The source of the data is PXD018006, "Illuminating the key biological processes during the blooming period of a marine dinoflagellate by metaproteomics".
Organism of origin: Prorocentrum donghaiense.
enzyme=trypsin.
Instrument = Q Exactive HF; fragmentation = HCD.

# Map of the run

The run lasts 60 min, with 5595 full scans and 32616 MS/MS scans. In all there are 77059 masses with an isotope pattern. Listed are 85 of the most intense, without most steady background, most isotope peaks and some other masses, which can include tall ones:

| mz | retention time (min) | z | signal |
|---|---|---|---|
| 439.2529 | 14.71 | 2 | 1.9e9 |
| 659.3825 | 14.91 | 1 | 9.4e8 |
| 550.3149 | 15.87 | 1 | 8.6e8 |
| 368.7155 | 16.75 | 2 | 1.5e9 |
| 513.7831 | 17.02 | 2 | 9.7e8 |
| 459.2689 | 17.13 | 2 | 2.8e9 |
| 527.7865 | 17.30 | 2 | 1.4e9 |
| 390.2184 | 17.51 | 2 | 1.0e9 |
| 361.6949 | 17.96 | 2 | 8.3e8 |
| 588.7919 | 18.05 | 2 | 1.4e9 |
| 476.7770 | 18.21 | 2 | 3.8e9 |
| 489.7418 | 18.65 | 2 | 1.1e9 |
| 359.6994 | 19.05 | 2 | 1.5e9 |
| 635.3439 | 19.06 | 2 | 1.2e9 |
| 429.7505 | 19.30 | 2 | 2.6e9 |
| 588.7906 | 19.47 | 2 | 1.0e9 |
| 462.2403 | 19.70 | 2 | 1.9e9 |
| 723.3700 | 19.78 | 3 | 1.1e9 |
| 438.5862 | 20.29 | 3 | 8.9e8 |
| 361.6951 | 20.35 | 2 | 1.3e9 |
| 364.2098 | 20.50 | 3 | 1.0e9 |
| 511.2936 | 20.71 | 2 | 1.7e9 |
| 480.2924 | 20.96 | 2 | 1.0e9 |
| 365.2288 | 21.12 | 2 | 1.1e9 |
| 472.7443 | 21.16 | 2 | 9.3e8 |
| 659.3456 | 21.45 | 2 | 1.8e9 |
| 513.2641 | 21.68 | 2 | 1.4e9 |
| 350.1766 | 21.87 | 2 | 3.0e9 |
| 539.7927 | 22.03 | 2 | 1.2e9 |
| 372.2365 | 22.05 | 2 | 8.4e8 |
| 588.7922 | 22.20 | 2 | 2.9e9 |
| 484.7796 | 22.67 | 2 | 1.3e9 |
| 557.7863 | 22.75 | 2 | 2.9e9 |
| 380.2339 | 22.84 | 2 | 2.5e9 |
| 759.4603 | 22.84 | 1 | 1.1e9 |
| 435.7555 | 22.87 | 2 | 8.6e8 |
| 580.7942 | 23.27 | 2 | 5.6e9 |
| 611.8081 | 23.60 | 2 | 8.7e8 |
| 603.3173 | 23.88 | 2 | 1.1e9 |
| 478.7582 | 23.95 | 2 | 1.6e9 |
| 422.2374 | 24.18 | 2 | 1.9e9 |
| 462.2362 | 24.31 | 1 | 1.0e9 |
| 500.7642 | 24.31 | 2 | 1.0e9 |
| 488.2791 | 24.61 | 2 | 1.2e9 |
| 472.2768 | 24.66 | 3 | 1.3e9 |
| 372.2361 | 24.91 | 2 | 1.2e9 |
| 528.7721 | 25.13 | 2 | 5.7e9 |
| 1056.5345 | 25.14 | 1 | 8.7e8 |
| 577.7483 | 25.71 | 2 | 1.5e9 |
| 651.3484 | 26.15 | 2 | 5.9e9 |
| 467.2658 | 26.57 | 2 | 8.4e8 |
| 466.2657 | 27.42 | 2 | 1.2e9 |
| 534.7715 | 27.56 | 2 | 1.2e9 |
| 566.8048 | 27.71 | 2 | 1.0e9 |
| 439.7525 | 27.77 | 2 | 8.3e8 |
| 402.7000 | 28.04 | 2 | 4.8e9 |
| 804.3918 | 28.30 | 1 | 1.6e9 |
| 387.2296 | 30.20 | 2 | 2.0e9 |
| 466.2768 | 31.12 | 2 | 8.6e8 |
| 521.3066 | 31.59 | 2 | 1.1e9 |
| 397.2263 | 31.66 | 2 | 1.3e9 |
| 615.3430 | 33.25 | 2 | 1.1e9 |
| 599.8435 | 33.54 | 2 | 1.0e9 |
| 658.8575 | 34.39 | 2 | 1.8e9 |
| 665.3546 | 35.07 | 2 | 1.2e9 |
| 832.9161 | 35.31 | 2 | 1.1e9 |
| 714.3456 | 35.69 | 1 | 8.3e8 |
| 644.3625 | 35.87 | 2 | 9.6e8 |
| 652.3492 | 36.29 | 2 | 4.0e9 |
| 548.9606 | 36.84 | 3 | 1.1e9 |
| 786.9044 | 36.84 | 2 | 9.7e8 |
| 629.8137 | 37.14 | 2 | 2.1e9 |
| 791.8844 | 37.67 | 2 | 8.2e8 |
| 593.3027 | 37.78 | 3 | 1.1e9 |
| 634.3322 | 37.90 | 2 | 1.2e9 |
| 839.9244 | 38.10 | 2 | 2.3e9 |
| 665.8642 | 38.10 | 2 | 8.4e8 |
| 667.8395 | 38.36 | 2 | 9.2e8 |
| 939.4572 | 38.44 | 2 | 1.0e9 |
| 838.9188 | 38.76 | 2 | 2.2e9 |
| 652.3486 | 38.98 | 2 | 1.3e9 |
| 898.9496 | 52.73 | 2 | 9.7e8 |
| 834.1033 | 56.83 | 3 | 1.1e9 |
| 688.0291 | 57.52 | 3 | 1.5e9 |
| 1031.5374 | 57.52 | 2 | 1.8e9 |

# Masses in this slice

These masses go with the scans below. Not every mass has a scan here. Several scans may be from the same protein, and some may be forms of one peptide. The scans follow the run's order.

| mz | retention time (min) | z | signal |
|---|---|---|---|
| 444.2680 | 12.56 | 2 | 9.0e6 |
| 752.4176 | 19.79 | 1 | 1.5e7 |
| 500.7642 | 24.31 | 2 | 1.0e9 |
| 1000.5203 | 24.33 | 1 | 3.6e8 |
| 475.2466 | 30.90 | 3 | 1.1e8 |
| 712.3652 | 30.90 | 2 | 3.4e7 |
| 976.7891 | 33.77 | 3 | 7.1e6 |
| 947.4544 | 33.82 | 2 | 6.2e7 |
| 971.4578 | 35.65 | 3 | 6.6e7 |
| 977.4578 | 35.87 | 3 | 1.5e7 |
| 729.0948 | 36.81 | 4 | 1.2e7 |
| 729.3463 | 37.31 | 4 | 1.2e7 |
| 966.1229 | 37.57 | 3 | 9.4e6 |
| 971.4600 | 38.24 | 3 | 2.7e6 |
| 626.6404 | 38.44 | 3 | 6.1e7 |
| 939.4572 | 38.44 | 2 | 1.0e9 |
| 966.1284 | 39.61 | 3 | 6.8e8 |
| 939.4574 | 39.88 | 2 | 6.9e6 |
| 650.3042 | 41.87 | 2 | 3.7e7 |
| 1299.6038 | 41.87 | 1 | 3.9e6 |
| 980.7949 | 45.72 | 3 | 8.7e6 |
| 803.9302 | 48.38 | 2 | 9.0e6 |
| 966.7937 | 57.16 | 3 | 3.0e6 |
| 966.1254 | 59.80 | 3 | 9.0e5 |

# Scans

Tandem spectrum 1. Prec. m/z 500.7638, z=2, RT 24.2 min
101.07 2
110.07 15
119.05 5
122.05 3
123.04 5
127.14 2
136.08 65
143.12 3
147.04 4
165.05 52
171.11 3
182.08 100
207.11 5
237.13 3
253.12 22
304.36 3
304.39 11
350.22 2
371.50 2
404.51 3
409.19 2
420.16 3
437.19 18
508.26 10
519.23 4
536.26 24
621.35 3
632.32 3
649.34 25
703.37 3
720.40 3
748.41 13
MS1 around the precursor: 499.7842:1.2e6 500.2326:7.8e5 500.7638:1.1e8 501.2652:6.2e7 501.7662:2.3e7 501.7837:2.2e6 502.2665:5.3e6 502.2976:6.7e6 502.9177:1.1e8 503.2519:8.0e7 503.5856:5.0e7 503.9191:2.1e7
Fragment assignments: 182.08: y1 | 253.12: y2 | 437.19: b4 | 536.26: b5 | 649.34: b6 | 748.41: b7 | 420.16: b4-NH3 | 519.23: b5-NH3 | 409.19: a4 | 508.26: a5 | 621.35: a6 | 143.12: internal VA-CO | 171.11: internal VA | 237.13: internal HV | 350.22: internal HVL | 101.07: immonium Q | 110.07: immonium H | 136.08: immonium Y
Peptide candidates:
1) NGQHVLVAY (confidence 0.99)
Source protein: ribulose-bisphosphate carboxylase (rbcL, U3NHZ5, Prorocentrum donghaiense)

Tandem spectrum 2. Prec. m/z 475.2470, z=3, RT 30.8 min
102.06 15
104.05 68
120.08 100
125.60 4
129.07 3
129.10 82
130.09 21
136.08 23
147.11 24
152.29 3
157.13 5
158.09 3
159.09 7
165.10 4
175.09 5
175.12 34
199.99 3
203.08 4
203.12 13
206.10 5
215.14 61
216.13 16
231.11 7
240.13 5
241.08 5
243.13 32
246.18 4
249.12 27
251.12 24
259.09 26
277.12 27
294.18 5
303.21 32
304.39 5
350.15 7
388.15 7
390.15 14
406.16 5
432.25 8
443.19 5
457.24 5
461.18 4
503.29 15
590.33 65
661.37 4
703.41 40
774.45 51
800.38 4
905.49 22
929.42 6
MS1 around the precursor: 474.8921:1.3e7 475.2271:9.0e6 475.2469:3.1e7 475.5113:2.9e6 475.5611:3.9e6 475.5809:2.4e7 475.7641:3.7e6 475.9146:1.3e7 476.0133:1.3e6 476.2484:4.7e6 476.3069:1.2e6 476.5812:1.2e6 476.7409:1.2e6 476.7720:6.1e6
Fragment assignments: 175.12: y1 | 303.21: y2 | 432.25: y3 | 503.29: y4 | 590.33: y5 | 703.41: y6 | 774.45: y7 | 905.49: y8 | 243.13: b2 | 158.09: y1-NH3 | 215.14: a2 | 175.09: internal MA-CO | 203.08: internal MA | 249.12: internal EF-CO | 277.12: internal EF | 350.15: internal FMA | 388.15: internal EEF-H2O | 406.16: internal EEF | 102.06: immonium E | 104.05: immonium M | 120.08: immonium F
Peptide candidates:
1) IEEFMALSAEKR (confidence 0.99)
Source protein: Uncharacterized protein (PCOR1329_LOCUS47483, A0ABN9UCZ9, Prorocentrum cordatum)

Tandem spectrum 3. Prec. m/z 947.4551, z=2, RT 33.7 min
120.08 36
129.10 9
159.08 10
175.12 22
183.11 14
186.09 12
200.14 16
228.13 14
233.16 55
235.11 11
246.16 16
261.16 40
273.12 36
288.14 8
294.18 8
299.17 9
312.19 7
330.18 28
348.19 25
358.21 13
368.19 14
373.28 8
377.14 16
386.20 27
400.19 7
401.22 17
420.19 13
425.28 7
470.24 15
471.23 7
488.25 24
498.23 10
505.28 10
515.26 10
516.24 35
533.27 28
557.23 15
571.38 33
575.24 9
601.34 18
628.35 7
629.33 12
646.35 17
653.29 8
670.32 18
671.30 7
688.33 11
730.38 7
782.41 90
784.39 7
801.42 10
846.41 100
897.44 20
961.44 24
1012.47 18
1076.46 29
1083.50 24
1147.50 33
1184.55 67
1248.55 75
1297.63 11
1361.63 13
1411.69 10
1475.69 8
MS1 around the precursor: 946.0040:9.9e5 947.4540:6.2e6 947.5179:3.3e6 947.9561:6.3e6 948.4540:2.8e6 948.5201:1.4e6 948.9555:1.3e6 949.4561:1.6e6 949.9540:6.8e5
Fragment assignments: 175.12: y1 | 246.16: y2 | 846.41: y7 | 961.44: y8 | 1076.46: y9 | 1147.50: y10 | 1248.55: y11 | 1361.63: y12 | 1475.69: y13 | 261.16: b2 | 348.19: b3 | 533.27: b5 | 646.35: b6 | 782.41: y7-CH4SO | 897.44: y8-CH4SO | 1012.47: y9-CH4SO | 1083.50: y10-CH4SO | 1184.55: y11-CH4SO | 1297.63: y12-CH4SO | 1411.69: y13-CH4SO | 330.18: b3-H2O | 401.22: b4-H2O | 515.26: b5-H2O | 516.24: b5-NH3 | 629.33: b6-NH3 | 730.38: b7-NH3 | 801.42: b8-NH3 | 233.16: a2 | 505.28: a5 | 159.08: internal SA | 186.09: internal AN | 200.14: internal NI-CO | 228.13: internal NI | 235.11: internal FS | 273.12: internal SAN | 299.17: internal ANI | 386.20: internal SANI | 420.19: internal FSAN | 120.08: immonium F
Peptide candidates:
1) LFSANITADDPNEM[Oxidation]IAR (confidence 0.99)
Source protein: ribulose-bisphosphate carboxylase (rbcL, U3NHZ5, Prorocentrum donghaiense)

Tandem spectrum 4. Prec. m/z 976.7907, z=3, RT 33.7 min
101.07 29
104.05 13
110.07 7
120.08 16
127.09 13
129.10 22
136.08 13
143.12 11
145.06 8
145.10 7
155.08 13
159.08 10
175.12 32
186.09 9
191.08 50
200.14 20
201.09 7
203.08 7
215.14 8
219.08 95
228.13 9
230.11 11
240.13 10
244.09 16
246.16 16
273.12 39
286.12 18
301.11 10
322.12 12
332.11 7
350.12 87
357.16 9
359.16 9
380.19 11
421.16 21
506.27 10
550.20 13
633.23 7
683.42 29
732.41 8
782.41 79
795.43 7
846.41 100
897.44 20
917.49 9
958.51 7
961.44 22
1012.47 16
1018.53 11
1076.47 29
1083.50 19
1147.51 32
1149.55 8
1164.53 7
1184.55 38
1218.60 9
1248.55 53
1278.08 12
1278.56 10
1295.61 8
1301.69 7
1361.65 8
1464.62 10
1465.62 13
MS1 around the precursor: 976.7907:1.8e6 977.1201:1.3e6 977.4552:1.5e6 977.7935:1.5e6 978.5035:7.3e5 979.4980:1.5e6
Relative to scan 3, the neutral mass is about 1034.45 Da heavier. Recurring here: that scan's y1, y2, y7, y8, y9, y10 and y11. Moved by the same mass: scan 3's b2 to 1295.61 (b12 here).
Fragment assignments: 175.12: y1 | 246.16: y2 | 506.27: y4 | 846.41: y7 | 961.44: y8 | 1076.47: y9 | 1147.51: y10 | 1248.55: y11 | 203.08: b2 | 1295.61: b12 | 782.41: y7-CH4SO | 897.44: y8-CH4SO | 1012.47: y9-CH4SO | 1083.50: y10-CH4SO | 1184.55: y11-CH4SO | 273.12: internal SAN | 101.07: immonium Q | 104.05: immonium M | 120.08: immonium F
Peptide candidates:
1) MAMTETGQGKLFSANITADDPNEM[Oxidation]IAR (confidence 0.90)
Source protein: a variant or close relative of ribulose-bisphosphate carboxylase (rbcL, U3NHZ5, Prorocentrum donghaiense)

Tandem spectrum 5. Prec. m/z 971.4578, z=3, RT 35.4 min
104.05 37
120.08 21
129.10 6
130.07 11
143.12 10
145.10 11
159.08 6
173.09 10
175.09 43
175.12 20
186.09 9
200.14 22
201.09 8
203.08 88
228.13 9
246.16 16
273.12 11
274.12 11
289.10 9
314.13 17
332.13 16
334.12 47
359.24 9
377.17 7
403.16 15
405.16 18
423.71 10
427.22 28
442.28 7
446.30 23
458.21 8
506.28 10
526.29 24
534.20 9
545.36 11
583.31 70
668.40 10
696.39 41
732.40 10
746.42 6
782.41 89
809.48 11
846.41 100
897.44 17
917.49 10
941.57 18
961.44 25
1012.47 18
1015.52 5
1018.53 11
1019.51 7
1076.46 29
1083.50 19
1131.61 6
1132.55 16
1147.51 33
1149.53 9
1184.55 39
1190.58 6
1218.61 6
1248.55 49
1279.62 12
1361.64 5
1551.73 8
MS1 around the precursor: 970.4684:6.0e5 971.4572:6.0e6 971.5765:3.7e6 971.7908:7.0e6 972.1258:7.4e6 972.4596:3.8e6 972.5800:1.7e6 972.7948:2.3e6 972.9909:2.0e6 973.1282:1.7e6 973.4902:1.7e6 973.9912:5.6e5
Relative to scan 3, this peptide measures about 1018.46 Da heavier. Shared peaks include that scan's y1, y2, y7, y8, y9, y10, y11 and y12. Moved by the same mass: scan 3's b2 to 1279.62 (b12 here), b5 to 1551.73 (b15 here).
Fragment assignments: 175.12: y1 | 246.16: y2 | 359.24: y3 | 506.28: y4 | 846.41: y7 | 423.71: y7++ | 961.44: y8 | 1076.46: y9 | 1147.51: y10 | 1248.55: y11 | 1361.64: y12 | 203.08: b2 | 334.12: b3 | 405.16: b4 | 534.20: b5 | 1132.55: b11 | 1279.62: b12 | 1551.73: b15 | 442.28: y4-CH4SO | 782.41: y7-CH4SO | 897.44: y8-CH4SO | 1012.47: y9-CH4SO | 1083.50: y10-CH4SO | 1184.55: y11-CH4SO | 175.09: a2 | 377.17: a4 | 145.10: internal TA-CO | 159.08: internal TG | 173.09: internal TA | 186.09: internal GQ | 200.14: internal GK[Methyl] | 201.09: internal AE | 228.13: internal NI | 273.12: internal SAN | 274.12: internal AMA | 332.13: internal MAE | 403.16: internal AMAE | 104.05: immonium M | 120.08: immonium F
Peptide candidates:
1) MAMAETGQGK[Methyl]LFSANITADDPNEM[Oxidation]IAR (confidence 0.70)
2) MAMAE[Methyl]TGQGKLFSANITADDPNEM[Oxidation]IAR (confidence 0.15)
Too few site-determining ions to place the modification firmly.
Source protein: ribulose-bisphosphate carboxylase (rbcL, U3NHZ5, Prorocentrum donghaiense), if the peptide is right

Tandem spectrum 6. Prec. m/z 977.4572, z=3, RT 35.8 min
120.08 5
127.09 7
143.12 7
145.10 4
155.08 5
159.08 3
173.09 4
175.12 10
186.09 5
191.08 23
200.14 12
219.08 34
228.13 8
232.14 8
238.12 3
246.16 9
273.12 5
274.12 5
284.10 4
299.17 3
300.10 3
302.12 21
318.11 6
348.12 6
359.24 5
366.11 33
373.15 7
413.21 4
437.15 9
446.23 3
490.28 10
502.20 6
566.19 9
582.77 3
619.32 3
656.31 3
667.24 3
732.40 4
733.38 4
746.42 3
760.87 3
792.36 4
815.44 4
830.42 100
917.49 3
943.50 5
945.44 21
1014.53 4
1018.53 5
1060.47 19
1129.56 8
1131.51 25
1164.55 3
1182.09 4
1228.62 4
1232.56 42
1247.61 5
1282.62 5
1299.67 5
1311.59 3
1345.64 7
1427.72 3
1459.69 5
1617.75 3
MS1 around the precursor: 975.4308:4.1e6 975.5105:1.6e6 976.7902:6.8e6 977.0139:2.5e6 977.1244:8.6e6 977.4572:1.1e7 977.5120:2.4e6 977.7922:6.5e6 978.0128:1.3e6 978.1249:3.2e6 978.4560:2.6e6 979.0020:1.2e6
Fragment assignments: 175.12: y1 | 246.16: y2 | 359.24: y3 | 490.28: y4 | 619.32: y5 | 830.42: y7 | 945.44: y8 | 1060.47: y9 | 1131.51: y10 | 1232.56: y11 | 1345.64: y12 | 1459.69: y13 | 1617.75: y15 | 219.08: b2 | 582.77: b11++ | 1311.59: b12 | 656.31: b12++ | 792.36: b15++ | 155.08: b2-CH4SO | 1247.61: b12-CH4SO | 191.08: a2 | 145.10: internal TA-CO | 159.08: internal TG | 173.09: internal TA | 186.09: internal GQ | 200.14: internal NI-CO | 228.13: internal NI | 273.12: internal SAN | 299.17: internal ANI | 120.08: immonium F
Peptide candidates:
1) M[Oxidation]AMTETGQGKLFSANITADDPNEMIAR with an M+2 precursor (confidence 0.95)
Source protein: a variant or close relative of ribulose-bisphosphate carboxylase (rbcL, U3NHZ5, Prorocentrum donghaiense)

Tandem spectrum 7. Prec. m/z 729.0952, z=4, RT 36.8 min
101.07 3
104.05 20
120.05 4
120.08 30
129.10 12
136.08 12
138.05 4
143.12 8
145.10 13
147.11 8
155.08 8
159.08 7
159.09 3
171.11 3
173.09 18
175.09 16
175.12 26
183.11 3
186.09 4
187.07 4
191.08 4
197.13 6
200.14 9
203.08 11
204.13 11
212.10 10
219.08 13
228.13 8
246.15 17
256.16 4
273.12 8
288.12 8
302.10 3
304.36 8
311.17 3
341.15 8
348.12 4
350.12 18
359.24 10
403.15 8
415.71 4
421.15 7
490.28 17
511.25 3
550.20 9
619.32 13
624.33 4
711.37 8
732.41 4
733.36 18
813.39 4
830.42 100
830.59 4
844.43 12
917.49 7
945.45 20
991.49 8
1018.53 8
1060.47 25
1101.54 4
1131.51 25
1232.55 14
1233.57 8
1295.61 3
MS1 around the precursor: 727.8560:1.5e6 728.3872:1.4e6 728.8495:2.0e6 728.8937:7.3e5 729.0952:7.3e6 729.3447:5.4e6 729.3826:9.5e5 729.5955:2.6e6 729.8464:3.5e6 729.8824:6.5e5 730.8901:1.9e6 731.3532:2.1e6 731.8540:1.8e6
Fragment assignments: 175.12: y1 | 246.15: y2 | 359.24: y3 | 490.28: y4 | 619.32: y5 | 733.36: y6 | 830.42: y7 | 415.71: y7++ | 945.45: y8 | 1060.47: y9 | 1131.51: y10 | 1232.55: y11 | 203.08: b2 | 1295.61: b12 | 813.39: y7-NH3 | 175.09: a2 | 145.10: internal TA-CO | 155.08: internal TA-H2O | 159.08: internal TG | 173.09: internal TA | 186.09: internal GQ | 187.07: internal AD | 200.14: internal NI-CO | 212.10: internal PN | 228.13: internal NI | 273.12: internal SAN | 288.12: internal ETG | 302.10: internal ADD | 341.15: internal PNE | 403.15: internal TADD | 101.07: immonium Q | 104.05: immonium M | 120.08: immonium F
Peptide candidates:
1) MAMTETGQGKLFSANITADDPNEMIAR with an M+1 precursor (confidence 0.95)
Source protein: a variant or close relative of ribulose-bisphosphate carboxylase (rbcL, U3NHZ5, Prorocentrum donghaiense)

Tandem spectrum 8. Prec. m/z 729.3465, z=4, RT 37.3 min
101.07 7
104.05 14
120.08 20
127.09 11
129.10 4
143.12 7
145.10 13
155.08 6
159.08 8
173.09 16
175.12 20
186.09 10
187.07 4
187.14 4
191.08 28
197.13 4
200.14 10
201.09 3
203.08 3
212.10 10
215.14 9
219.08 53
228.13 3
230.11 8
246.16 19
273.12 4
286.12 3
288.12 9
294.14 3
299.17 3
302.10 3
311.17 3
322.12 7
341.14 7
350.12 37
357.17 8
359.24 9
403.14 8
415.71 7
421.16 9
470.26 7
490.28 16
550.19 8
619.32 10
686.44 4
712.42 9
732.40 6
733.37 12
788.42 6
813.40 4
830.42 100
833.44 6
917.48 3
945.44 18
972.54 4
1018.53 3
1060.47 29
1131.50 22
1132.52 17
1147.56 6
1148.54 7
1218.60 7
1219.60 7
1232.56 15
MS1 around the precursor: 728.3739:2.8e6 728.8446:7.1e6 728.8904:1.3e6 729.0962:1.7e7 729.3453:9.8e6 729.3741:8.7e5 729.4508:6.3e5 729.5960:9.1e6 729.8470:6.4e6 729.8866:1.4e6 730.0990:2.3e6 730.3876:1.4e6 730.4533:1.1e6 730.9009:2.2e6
Fragment assignments: 175.12: y1 | 246.16: y2 | 359.24: y3 | 490.28: y4 | 619.32: y5 | 733.37: y6 | 830.42: y7 | 415.71: y7++ | 945.44: y8 | 1060.47: y9 | 1131.50: y10 | 1232.56: y11 | 219.08: b2 | 813.40: y7-NH3 | 155.08: b2-CH4SO | 1132.52: b11-H2O | 191.08: a2 | 145.10: internal TA-CO | 159.08: internal TG | 173.09: internal TA | 186.09: internal GQ | 187.07: internal AD | 187.14: internal IT-CO | 197.13: internal IT-H2O | 200.14: internal NI-CO | 201.09: internal AE | 212.10: internal PN | 215.14: internal IT | 228.13: internal NI | 273.12: internal SAN | 288.12: internal ETG | 299.17: internal ANI | 302.10: internal ADD | 341.14: internal PNE | 403.14: internal TADD | 101.07: immonium Q | 104.05: immonium M | 120.08: immonium F
Peptide candidates:
1) M[Oxidation]AM[Oxidation]AETGQGKLFSANITADDPNEMIAR (confidence 0.90)
Source protein: ribulose-bisphosphate carboxylase (rbcL, U3NHZ5, Prorocentrum donghaiense)

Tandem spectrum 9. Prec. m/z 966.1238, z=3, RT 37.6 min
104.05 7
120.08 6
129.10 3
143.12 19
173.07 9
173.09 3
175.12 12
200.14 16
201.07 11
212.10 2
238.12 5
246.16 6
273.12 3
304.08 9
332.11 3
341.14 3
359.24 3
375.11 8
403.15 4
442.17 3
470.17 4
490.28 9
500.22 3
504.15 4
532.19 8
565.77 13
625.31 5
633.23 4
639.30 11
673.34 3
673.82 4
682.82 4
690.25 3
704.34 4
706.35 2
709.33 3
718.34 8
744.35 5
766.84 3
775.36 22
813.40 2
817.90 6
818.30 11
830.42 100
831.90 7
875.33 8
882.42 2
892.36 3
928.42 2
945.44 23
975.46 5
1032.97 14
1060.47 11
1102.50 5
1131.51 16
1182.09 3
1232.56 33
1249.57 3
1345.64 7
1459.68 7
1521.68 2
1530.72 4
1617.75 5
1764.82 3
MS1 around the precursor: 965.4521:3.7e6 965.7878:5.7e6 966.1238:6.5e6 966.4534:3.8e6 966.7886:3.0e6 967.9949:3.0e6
Fragment assignments: nothing assigned
Peptide candidates: no reliable match

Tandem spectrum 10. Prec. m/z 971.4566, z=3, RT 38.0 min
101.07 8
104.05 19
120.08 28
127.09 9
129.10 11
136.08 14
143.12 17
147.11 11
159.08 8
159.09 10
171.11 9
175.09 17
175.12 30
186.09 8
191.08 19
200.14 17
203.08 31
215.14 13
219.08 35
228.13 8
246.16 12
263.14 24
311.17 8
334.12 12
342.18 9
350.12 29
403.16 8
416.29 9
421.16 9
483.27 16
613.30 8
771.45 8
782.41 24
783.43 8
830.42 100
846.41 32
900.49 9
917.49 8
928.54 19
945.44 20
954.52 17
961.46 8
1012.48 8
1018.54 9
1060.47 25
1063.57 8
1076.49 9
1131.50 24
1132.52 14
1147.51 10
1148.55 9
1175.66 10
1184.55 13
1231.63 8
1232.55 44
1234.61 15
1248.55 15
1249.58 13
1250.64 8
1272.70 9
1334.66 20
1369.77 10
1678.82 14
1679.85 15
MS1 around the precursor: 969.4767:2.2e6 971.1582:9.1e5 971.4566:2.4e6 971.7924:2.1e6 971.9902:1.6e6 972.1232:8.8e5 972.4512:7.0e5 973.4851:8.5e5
Relative to scan 4, this peptide measures about 16.00 Da lighter. Shared peaks include scan 4's b2, y1 and y2. Shifted by that mass: scan 4's y7 to 830.42, y8 to 945.44, y9 to 1060.47, y10 to 1131.50, y11 to 1232.55.
Fragment assignments: 175.12: y1 | 246.16: y2 | 830.42: y7 | 945.44: y8 | 1060.47: y9 | 1131.50: y10 | 1232.55: y11 | 203.08: b2 | 334.12: b3 | 1148.55: b11 | 175.09: a2 | 101.07: immonium Q | 104.05: immonium M | 120.08: immonium F
Peptide candidates:
1) MAMTETGQGKLFSANITADDPNEMIAR (confidence 0.90)
Source protein: a variant or close relative of ribulose-bisphosphate carboxylase (rbcL, U3NHZ5, Prorocentrum donghaiense)

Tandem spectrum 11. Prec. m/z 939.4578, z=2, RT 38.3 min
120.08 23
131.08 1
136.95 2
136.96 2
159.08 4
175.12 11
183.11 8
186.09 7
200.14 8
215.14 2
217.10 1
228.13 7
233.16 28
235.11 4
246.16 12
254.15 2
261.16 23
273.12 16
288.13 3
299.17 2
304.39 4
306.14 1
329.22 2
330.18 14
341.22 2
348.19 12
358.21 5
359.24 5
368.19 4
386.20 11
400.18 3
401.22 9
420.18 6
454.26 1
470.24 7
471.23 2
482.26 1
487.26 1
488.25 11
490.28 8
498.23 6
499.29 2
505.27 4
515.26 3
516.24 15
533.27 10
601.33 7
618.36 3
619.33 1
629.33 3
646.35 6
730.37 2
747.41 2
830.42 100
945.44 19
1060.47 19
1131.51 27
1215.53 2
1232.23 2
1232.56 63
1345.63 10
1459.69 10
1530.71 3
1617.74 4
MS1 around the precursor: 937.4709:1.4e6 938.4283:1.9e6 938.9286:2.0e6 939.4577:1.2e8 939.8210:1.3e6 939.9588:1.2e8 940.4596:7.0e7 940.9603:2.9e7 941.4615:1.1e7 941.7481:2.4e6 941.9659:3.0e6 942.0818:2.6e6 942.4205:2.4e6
Against scan 3, the neutral mass is about 15.99 Da lighter. Shared peaks include scan 3's b2, b3, b5, b6, y1 and y2. Moved by the same mass: that scan's y7 to 830.42, y8 to 945.44, y9 to 1060.47, y10 to 1131.51, y11 to 1232.56.
Fragment assignments: 175.12: y1 | 246.16: y2 | 359.24: y3 | 490.28: y4 | 619.33: y5 | 830.42: y7 | 945.44: y8 | 1060.47: y9 | 1131.51: y10 | 1232.56: y11 | 1345.63: y12 | 1459.69: y13 | 1530.71: y14 | 1617.74: y15 | 261.16: b2 | 348.19: b3 | 533.27: b5 | 646.35: b6 | 747.41: b7 | 1215.53: y11-NH3 | 330.18: b3-H2O | 401.22: b4-H2O | 515.26: b5-H2O | 516.24: b5-NH3 | 629.33: b6-NH3 | 730.37: b7-NH3 | 233.16: a2 | 505.27: a5 | 618.36: a6 | 131.08: internal SA-CO | 159.08: internal SA | 186.09: internal AN | 200.14: internal NI-CO | 215.14: internal IT | 217.10: internal FS-H2O | 228.13: internal NI | 235.11: internal FS | 273.12: internal SAN | 288.13: internal FSA-H2O | 299.17: internal ANI | 306.14: internal FSA | 386.20: internal SANI | 420.18: internal FSAN | 120.08: immonium F
Peptide candidates:
1) LFSANITADDPNEMIAR (confidence 0.99)
Source protein: ribulose-bisphosphate carboxylase (rbcL, U3NHZ5, Prorocentrum donghaiense)

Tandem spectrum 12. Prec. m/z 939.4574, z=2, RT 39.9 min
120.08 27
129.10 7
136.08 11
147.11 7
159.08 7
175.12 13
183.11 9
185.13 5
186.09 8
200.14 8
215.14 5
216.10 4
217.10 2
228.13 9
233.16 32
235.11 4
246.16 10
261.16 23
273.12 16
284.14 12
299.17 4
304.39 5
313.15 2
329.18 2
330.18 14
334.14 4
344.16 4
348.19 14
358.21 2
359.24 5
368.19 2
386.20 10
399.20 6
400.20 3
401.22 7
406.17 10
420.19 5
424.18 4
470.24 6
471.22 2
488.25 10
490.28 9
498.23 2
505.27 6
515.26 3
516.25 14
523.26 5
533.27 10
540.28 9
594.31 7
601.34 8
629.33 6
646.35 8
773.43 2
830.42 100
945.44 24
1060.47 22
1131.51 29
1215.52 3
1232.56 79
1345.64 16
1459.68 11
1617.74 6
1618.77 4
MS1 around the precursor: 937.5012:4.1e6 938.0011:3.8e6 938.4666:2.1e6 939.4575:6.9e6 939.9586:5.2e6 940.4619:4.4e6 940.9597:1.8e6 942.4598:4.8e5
Same precursor as scan 11, but 2 min later. The peaks in common include that scan's y7, y8, y9, y10, y11, y12, y13 and y15.
Fragment assignments: 175.12: y1 | 246.16: y2 | 359.24: y3 | 490.28: y4 | 830.42: y7 | 945.44: y8 | 1060.47: y9 | 1131.51: y10 | 1232.56: y11 | 1345.64: y12 | 1459.68: y13 | 1617.74: y15 | 261.16: b2 | 348.19: b3 | 533.27: b5 | 646.35: b6 | 1215.52: y11-NH3 | 330.18: b3-H2O | 401.22: b4-H2O | 515.26: b5-H2O | 516.25: b5-NH3 | 629.33: b6-NH3 | 233.16: a2 | 505.27: a5 | 159.08: internal SA | 185.13: internal IA | 186.09: internal AN | 200.14: internal NI-CO | 215.14: internal IT | 217.10: internal FS-H2O | 228.13: internal NI | 235.11: internal FS | 273.12: internal SAN | 299.17: internal ANI | 329.18: internal NIT | 386.20: internal SANI | 420.19: internal FSAN | 120.08: immonium F
Peptide candidates:
1) LFSANITADDPNEMIAR (confidence 0.99)
Source protein: ribulose-bisphosphate carboxylase (rbcL, U3NHZ5, Prorocentrum donghaiense)

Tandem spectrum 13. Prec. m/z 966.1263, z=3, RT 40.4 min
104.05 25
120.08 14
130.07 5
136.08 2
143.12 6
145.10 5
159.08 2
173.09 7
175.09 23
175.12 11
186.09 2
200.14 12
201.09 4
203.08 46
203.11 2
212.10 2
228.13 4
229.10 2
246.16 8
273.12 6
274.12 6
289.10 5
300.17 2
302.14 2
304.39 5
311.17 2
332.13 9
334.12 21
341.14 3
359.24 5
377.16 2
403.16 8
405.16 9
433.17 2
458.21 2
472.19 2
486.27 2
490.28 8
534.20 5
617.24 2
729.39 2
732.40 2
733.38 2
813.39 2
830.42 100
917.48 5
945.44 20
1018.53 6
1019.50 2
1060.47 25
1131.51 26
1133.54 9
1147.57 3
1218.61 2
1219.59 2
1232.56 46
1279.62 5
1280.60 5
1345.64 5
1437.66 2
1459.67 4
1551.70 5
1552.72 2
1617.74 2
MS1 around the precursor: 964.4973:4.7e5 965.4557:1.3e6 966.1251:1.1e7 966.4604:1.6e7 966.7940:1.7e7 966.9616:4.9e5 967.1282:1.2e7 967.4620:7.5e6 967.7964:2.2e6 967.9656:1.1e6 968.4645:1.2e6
Compared with scan 8, the neutral mass is about 18.00 Da lighter. The peaks in common include that scan's y2, y3, y4, y7, y8, y9, y10 and y11.
Fragment assignments: 175.12: y1 | 246.16: y2 | 359.24: y3 | 490.28: y4 | 830.42: y7 | 945.44: y8 | 1060.47: y9 | 1131.51: y10 | 1232.56: y11 | 1345.64: y12 | 1459.67: y13 | 1617.74: y15 | 203.08: b2 | 334.12: b3 | 405.16: b4 | 534.20: b5 | 1279.62: b12 | 813.39: y7-NH3 | 617.24: b6-H2O | 175.09: a2 | 377.16: a4 | 145.10: internal TA-CO | 159.08: internal TG | 173.09: internal TA | 186.09: internal GQ | 200.14: internal GK[Methyl] | 201.09: internal AE | 212.10: internal PN | 228.13: internal NI | 273.12: internal SAN | 274.12: internal AMA | 302.14: internal AET | 332.13: internal MAE | 341.14: internal PNE | 403.16: internal AMAE | 433.17: internal MAET | 472.19: internal PNEM | 104.05: immonium M | 120.08: immonium F
Peptide candidates:
1) MAMAETGQGK[Methyl]LFSANITADDPNEMIAR (confidence 0.80)
Source protein: ribulose-bisphosphate carboxylase (rbcL, U3NHZ5, Prorocentrum donghaiense), if the peptide is right

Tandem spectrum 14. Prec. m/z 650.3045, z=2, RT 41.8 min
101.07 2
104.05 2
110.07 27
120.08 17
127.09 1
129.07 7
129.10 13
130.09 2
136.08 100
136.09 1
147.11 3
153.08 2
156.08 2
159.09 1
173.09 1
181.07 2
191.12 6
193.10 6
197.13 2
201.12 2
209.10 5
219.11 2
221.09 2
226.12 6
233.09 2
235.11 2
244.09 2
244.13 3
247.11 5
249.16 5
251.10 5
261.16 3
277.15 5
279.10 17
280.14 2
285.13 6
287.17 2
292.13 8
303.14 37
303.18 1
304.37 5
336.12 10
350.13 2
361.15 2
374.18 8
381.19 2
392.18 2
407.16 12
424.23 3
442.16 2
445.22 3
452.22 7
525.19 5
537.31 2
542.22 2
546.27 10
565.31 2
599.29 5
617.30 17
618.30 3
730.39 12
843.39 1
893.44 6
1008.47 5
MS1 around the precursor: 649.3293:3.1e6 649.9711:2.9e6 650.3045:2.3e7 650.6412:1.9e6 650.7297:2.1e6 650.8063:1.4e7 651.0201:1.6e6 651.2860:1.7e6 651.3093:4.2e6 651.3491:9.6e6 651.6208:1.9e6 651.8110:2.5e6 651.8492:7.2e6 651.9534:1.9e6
Fragment assignments: 303.14: y2 | 374.18: y3 | 445.22: y4 | 546.27: y5 | 617.30: y6 | 730.39: y7 | 893.44: y8 | 1008.47: y9 | 129.07: b2 | 292.13: b3 | 407.16: b4 | 285.13: y2-H2O | 599.29: y6-H2O | 101.07: a2 | 173.09: internal AT | 193.10: internal GY-CO | 209.10: internal AH | 221.09: internal GY | 226.12: internal ATA-H2O | 244.13: internal ATA | 249.16: internal YL-CO | 251.10: internal YD-CO | 277.15: internal YL | 279.10: internal YD | 280.14: internal AAH | 336.12: internal GYD | 381.19: internal TAAH | 392.18: internal DYL | 442.16: internal YDY | 110.07: immonium H | 120.08: immonium F | 136.08: immonium Y
Peptide candidates:
1) AGYDYLATAAHF (confidence 0.99)
Source protein: ribulose-bisphosphate carboxylase (rbcL, U3NHZ5, Prorocentrum donghaiense)

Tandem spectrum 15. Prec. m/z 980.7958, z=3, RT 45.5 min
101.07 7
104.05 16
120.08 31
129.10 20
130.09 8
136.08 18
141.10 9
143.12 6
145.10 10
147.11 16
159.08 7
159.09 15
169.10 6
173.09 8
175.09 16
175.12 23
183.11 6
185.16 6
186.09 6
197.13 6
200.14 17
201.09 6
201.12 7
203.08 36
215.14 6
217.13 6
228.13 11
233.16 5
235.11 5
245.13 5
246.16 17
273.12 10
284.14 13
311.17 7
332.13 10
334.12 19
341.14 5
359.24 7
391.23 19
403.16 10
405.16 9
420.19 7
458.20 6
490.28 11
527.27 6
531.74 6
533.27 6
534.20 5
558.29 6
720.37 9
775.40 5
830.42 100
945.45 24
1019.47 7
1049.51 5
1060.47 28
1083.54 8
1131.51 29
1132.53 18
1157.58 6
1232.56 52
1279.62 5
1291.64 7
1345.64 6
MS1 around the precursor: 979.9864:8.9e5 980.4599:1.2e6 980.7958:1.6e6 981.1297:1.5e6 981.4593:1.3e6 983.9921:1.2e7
Fragment assignments: 175.12: y1 | 246.16: y2 | 359.24: y3 | 490.28: y4 | 830.42: y7 | 945.45: y8 | 1060.47: y9 | 1131.51: y10 | 1232.56: y11 | 1345.64: y12 | 203.08: b2 | 334.12: b3 | 175.09: a2 | 145.10: internal TA-CO | 159.08: internal TG | 173.09: internal TA | 186.09: internal GQ | 197.13: internal IT-H2O | 200.14: internal GK[Methyl] | 215.14: internal IT | 228.13: internal NI | 235.11: internal FS | 273.12: internal SAN | 420.19: internal FSAN | 101.07: immonium Q | 104.05: immonium M | 120.08: immonium F
Peptide candidates:
1) MAMTE[Methyl]TGQGK[Methyl]LFSANITADDPNEMIAR (confidence 0.30)
Source protein: a variant or close relative of ribulose-bisphosphate carboxylase (rbcL, U3NHZ5, Prorocentrum donghaiense), if the peptide is right

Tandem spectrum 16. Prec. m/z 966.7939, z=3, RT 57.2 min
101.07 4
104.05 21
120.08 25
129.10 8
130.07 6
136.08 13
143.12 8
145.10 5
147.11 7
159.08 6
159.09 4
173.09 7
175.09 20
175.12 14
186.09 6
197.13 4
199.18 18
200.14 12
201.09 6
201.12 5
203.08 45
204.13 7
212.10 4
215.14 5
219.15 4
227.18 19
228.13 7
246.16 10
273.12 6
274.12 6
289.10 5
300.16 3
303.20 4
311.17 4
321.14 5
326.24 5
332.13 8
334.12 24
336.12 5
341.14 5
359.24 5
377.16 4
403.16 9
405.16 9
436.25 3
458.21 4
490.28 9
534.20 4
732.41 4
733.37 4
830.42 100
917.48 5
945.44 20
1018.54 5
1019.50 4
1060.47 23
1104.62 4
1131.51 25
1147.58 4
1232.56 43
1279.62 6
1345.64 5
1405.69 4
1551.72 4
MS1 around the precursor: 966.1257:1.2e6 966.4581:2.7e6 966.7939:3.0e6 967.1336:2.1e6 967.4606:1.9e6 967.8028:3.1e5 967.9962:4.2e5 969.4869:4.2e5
Relative to scan 8, this peptide measures about 16.00 Da lighter. Recurring here: scan 8's y2, y3, y4, y7, y8, y9, y10 and y11. Shifted by that mass: scan 8's b2 to 203.08.
Fragment assignments: 175.12: y1 | 246.16: y2 | 359.24: y3 | 490.28: y4 | 830.42: y7 | 945.44: y8 | 1060.47: y9 | 1131.51: y10 | 1232.56: y11 | 1345.64: y12 | 203.08: b2 | 175.09: a2 | 145.10: internal TA-CO | 159.08: internal TG | 173.09: internal TA | 186.09: internal GQ | 197.13: internal IT-H2O | 200.14: internal NI-CO | 201.09: internal AE | 212.10: internal PN | 215.14: internal IT | 228.13: internal NI | 273.12: internal SAN | 341.14: internal PNE | 101.07: immonium Q | 104.05: immonium M | 120.08: immonium F
Peptide candidates:
1) MAM[Oxidation]AETGQGKLFSANITADDPNEMIAR (confidence 0.85)
Source protein: ribulose-bisphosphate carboxylase (rbcL, U3NHZ5, Prorocentrum donghaiense)

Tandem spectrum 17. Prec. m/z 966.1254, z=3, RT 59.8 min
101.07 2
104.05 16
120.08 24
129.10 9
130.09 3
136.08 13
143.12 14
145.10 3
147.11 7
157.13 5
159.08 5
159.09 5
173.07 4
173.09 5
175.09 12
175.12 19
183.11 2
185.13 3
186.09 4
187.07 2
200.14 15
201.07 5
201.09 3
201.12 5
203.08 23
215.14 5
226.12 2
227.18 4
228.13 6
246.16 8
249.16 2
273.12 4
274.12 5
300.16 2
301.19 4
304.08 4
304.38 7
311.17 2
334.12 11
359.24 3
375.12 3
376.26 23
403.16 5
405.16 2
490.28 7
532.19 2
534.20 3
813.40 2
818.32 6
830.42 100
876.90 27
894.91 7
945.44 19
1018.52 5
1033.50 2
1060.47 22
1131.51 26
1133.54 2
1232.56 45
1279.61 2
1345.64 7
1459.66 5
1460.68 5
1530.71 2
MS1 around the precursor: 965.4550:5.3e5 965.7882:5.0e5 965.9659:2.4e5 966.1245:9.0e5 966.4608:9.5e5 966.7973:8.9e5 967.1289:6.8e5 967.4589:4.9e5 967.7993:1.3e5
Fragment assignments: nothing assigned
Peptide candidates: unknown

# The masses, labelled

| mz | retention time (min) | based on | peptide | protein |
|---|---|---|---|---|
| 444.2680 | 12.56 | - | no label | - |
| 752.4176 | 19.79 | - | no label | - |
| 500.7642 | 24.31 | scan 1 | NGQHVLVAY | rbcL |
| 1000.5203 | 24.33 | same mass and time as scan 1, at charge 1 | NGQHVLVAY | rbcL |
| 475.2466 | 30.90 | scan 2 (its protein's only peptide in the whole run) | IEEFMALSAEKR | Uncharacterized protein (A0ABN9UCZ9) (rests on one peptide) |
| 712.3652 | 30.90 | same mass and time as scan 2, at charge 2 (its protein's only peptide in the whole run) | IEEFMALSAEKR | Uncharacterized protein (A0ABN9UCZ9) (rests on one peptide) |
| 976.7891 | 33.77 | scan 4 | MAMTETGQGKLFSANITADDPNEM[Oxidation]IAR | a variant or close relative of rbcL |
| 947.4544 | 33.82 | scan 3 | LFSANITADDPNEM[Oxidation]IAR | rbcL |
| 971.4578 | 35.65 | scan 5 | MAMAETGQGK[Methyl]LFSANITADDPNEM[Oxidation]IAR (uncertain) | rbcL, if the peptide is right |
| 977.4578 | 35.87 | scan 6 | M[Oxidation]AMTETGQGKLFSANITADDPNEMIAR with an M+2 precursor | a variant or close relative of rbcL |
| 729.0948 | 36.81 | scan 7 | MAMTETGQGKLFSANITADDPNEMIAR with an M+1 precursor | a variant or close relative of rbcL |
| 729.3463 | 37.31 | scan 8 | M[Oxidation]AM[Oxidation]AETGQGKLFSANITADDPNEMIAR | rbcL |
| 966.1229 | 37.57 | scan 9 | no label | - |
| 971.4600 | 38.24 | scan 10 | MAMTETGQGKLFSANITADDPNEMIAR | a variant or close relative of rbcL |
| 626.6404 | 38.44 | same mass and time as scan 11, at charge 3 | LFSANITADDPNEMIAR | rbcL |
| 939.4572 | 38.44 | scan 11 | LFSANITADDPNEMIAR | rbcL |
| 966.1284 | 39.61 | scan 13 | MAMAETGQGK[Methyl]LFSANITADDPNEMIAR (uncertain) | rbcL, if the peptide is right |
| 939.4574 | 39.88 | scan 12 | LFSANITADDPNEMIAR | rbcL |
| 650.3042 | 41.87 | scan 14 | AGYDYLATAAHF | rbcL |
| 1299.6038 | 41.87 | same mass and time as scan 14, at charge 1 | AGYDYLATAAHF | rbcL |
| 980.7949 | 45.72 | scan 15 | MAMTE[Methyl]TGQGK[Methyl]LFSANITADDPNEMIAR (only a guess) | a variant or close relative of rbcL, if the peptide is right |
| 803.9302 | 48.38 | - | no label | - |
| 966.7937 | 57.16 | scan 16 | MAM[Oxidation]AETGQGKLFSANITADDPNEMIAR | rbcL |
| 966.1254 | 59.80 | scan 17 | no label | - |

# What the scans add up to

- Scans 1, 3, 4, 6, 7, 8, 10, 11, 12, 14 and 16: 5 peptides of ribulose-bisphosphate carboxylase (rbcL, U3NHZ5, Prorocentrum donghaiense) or of its close relatives. Scans 5, 13 and 15 may belong here too.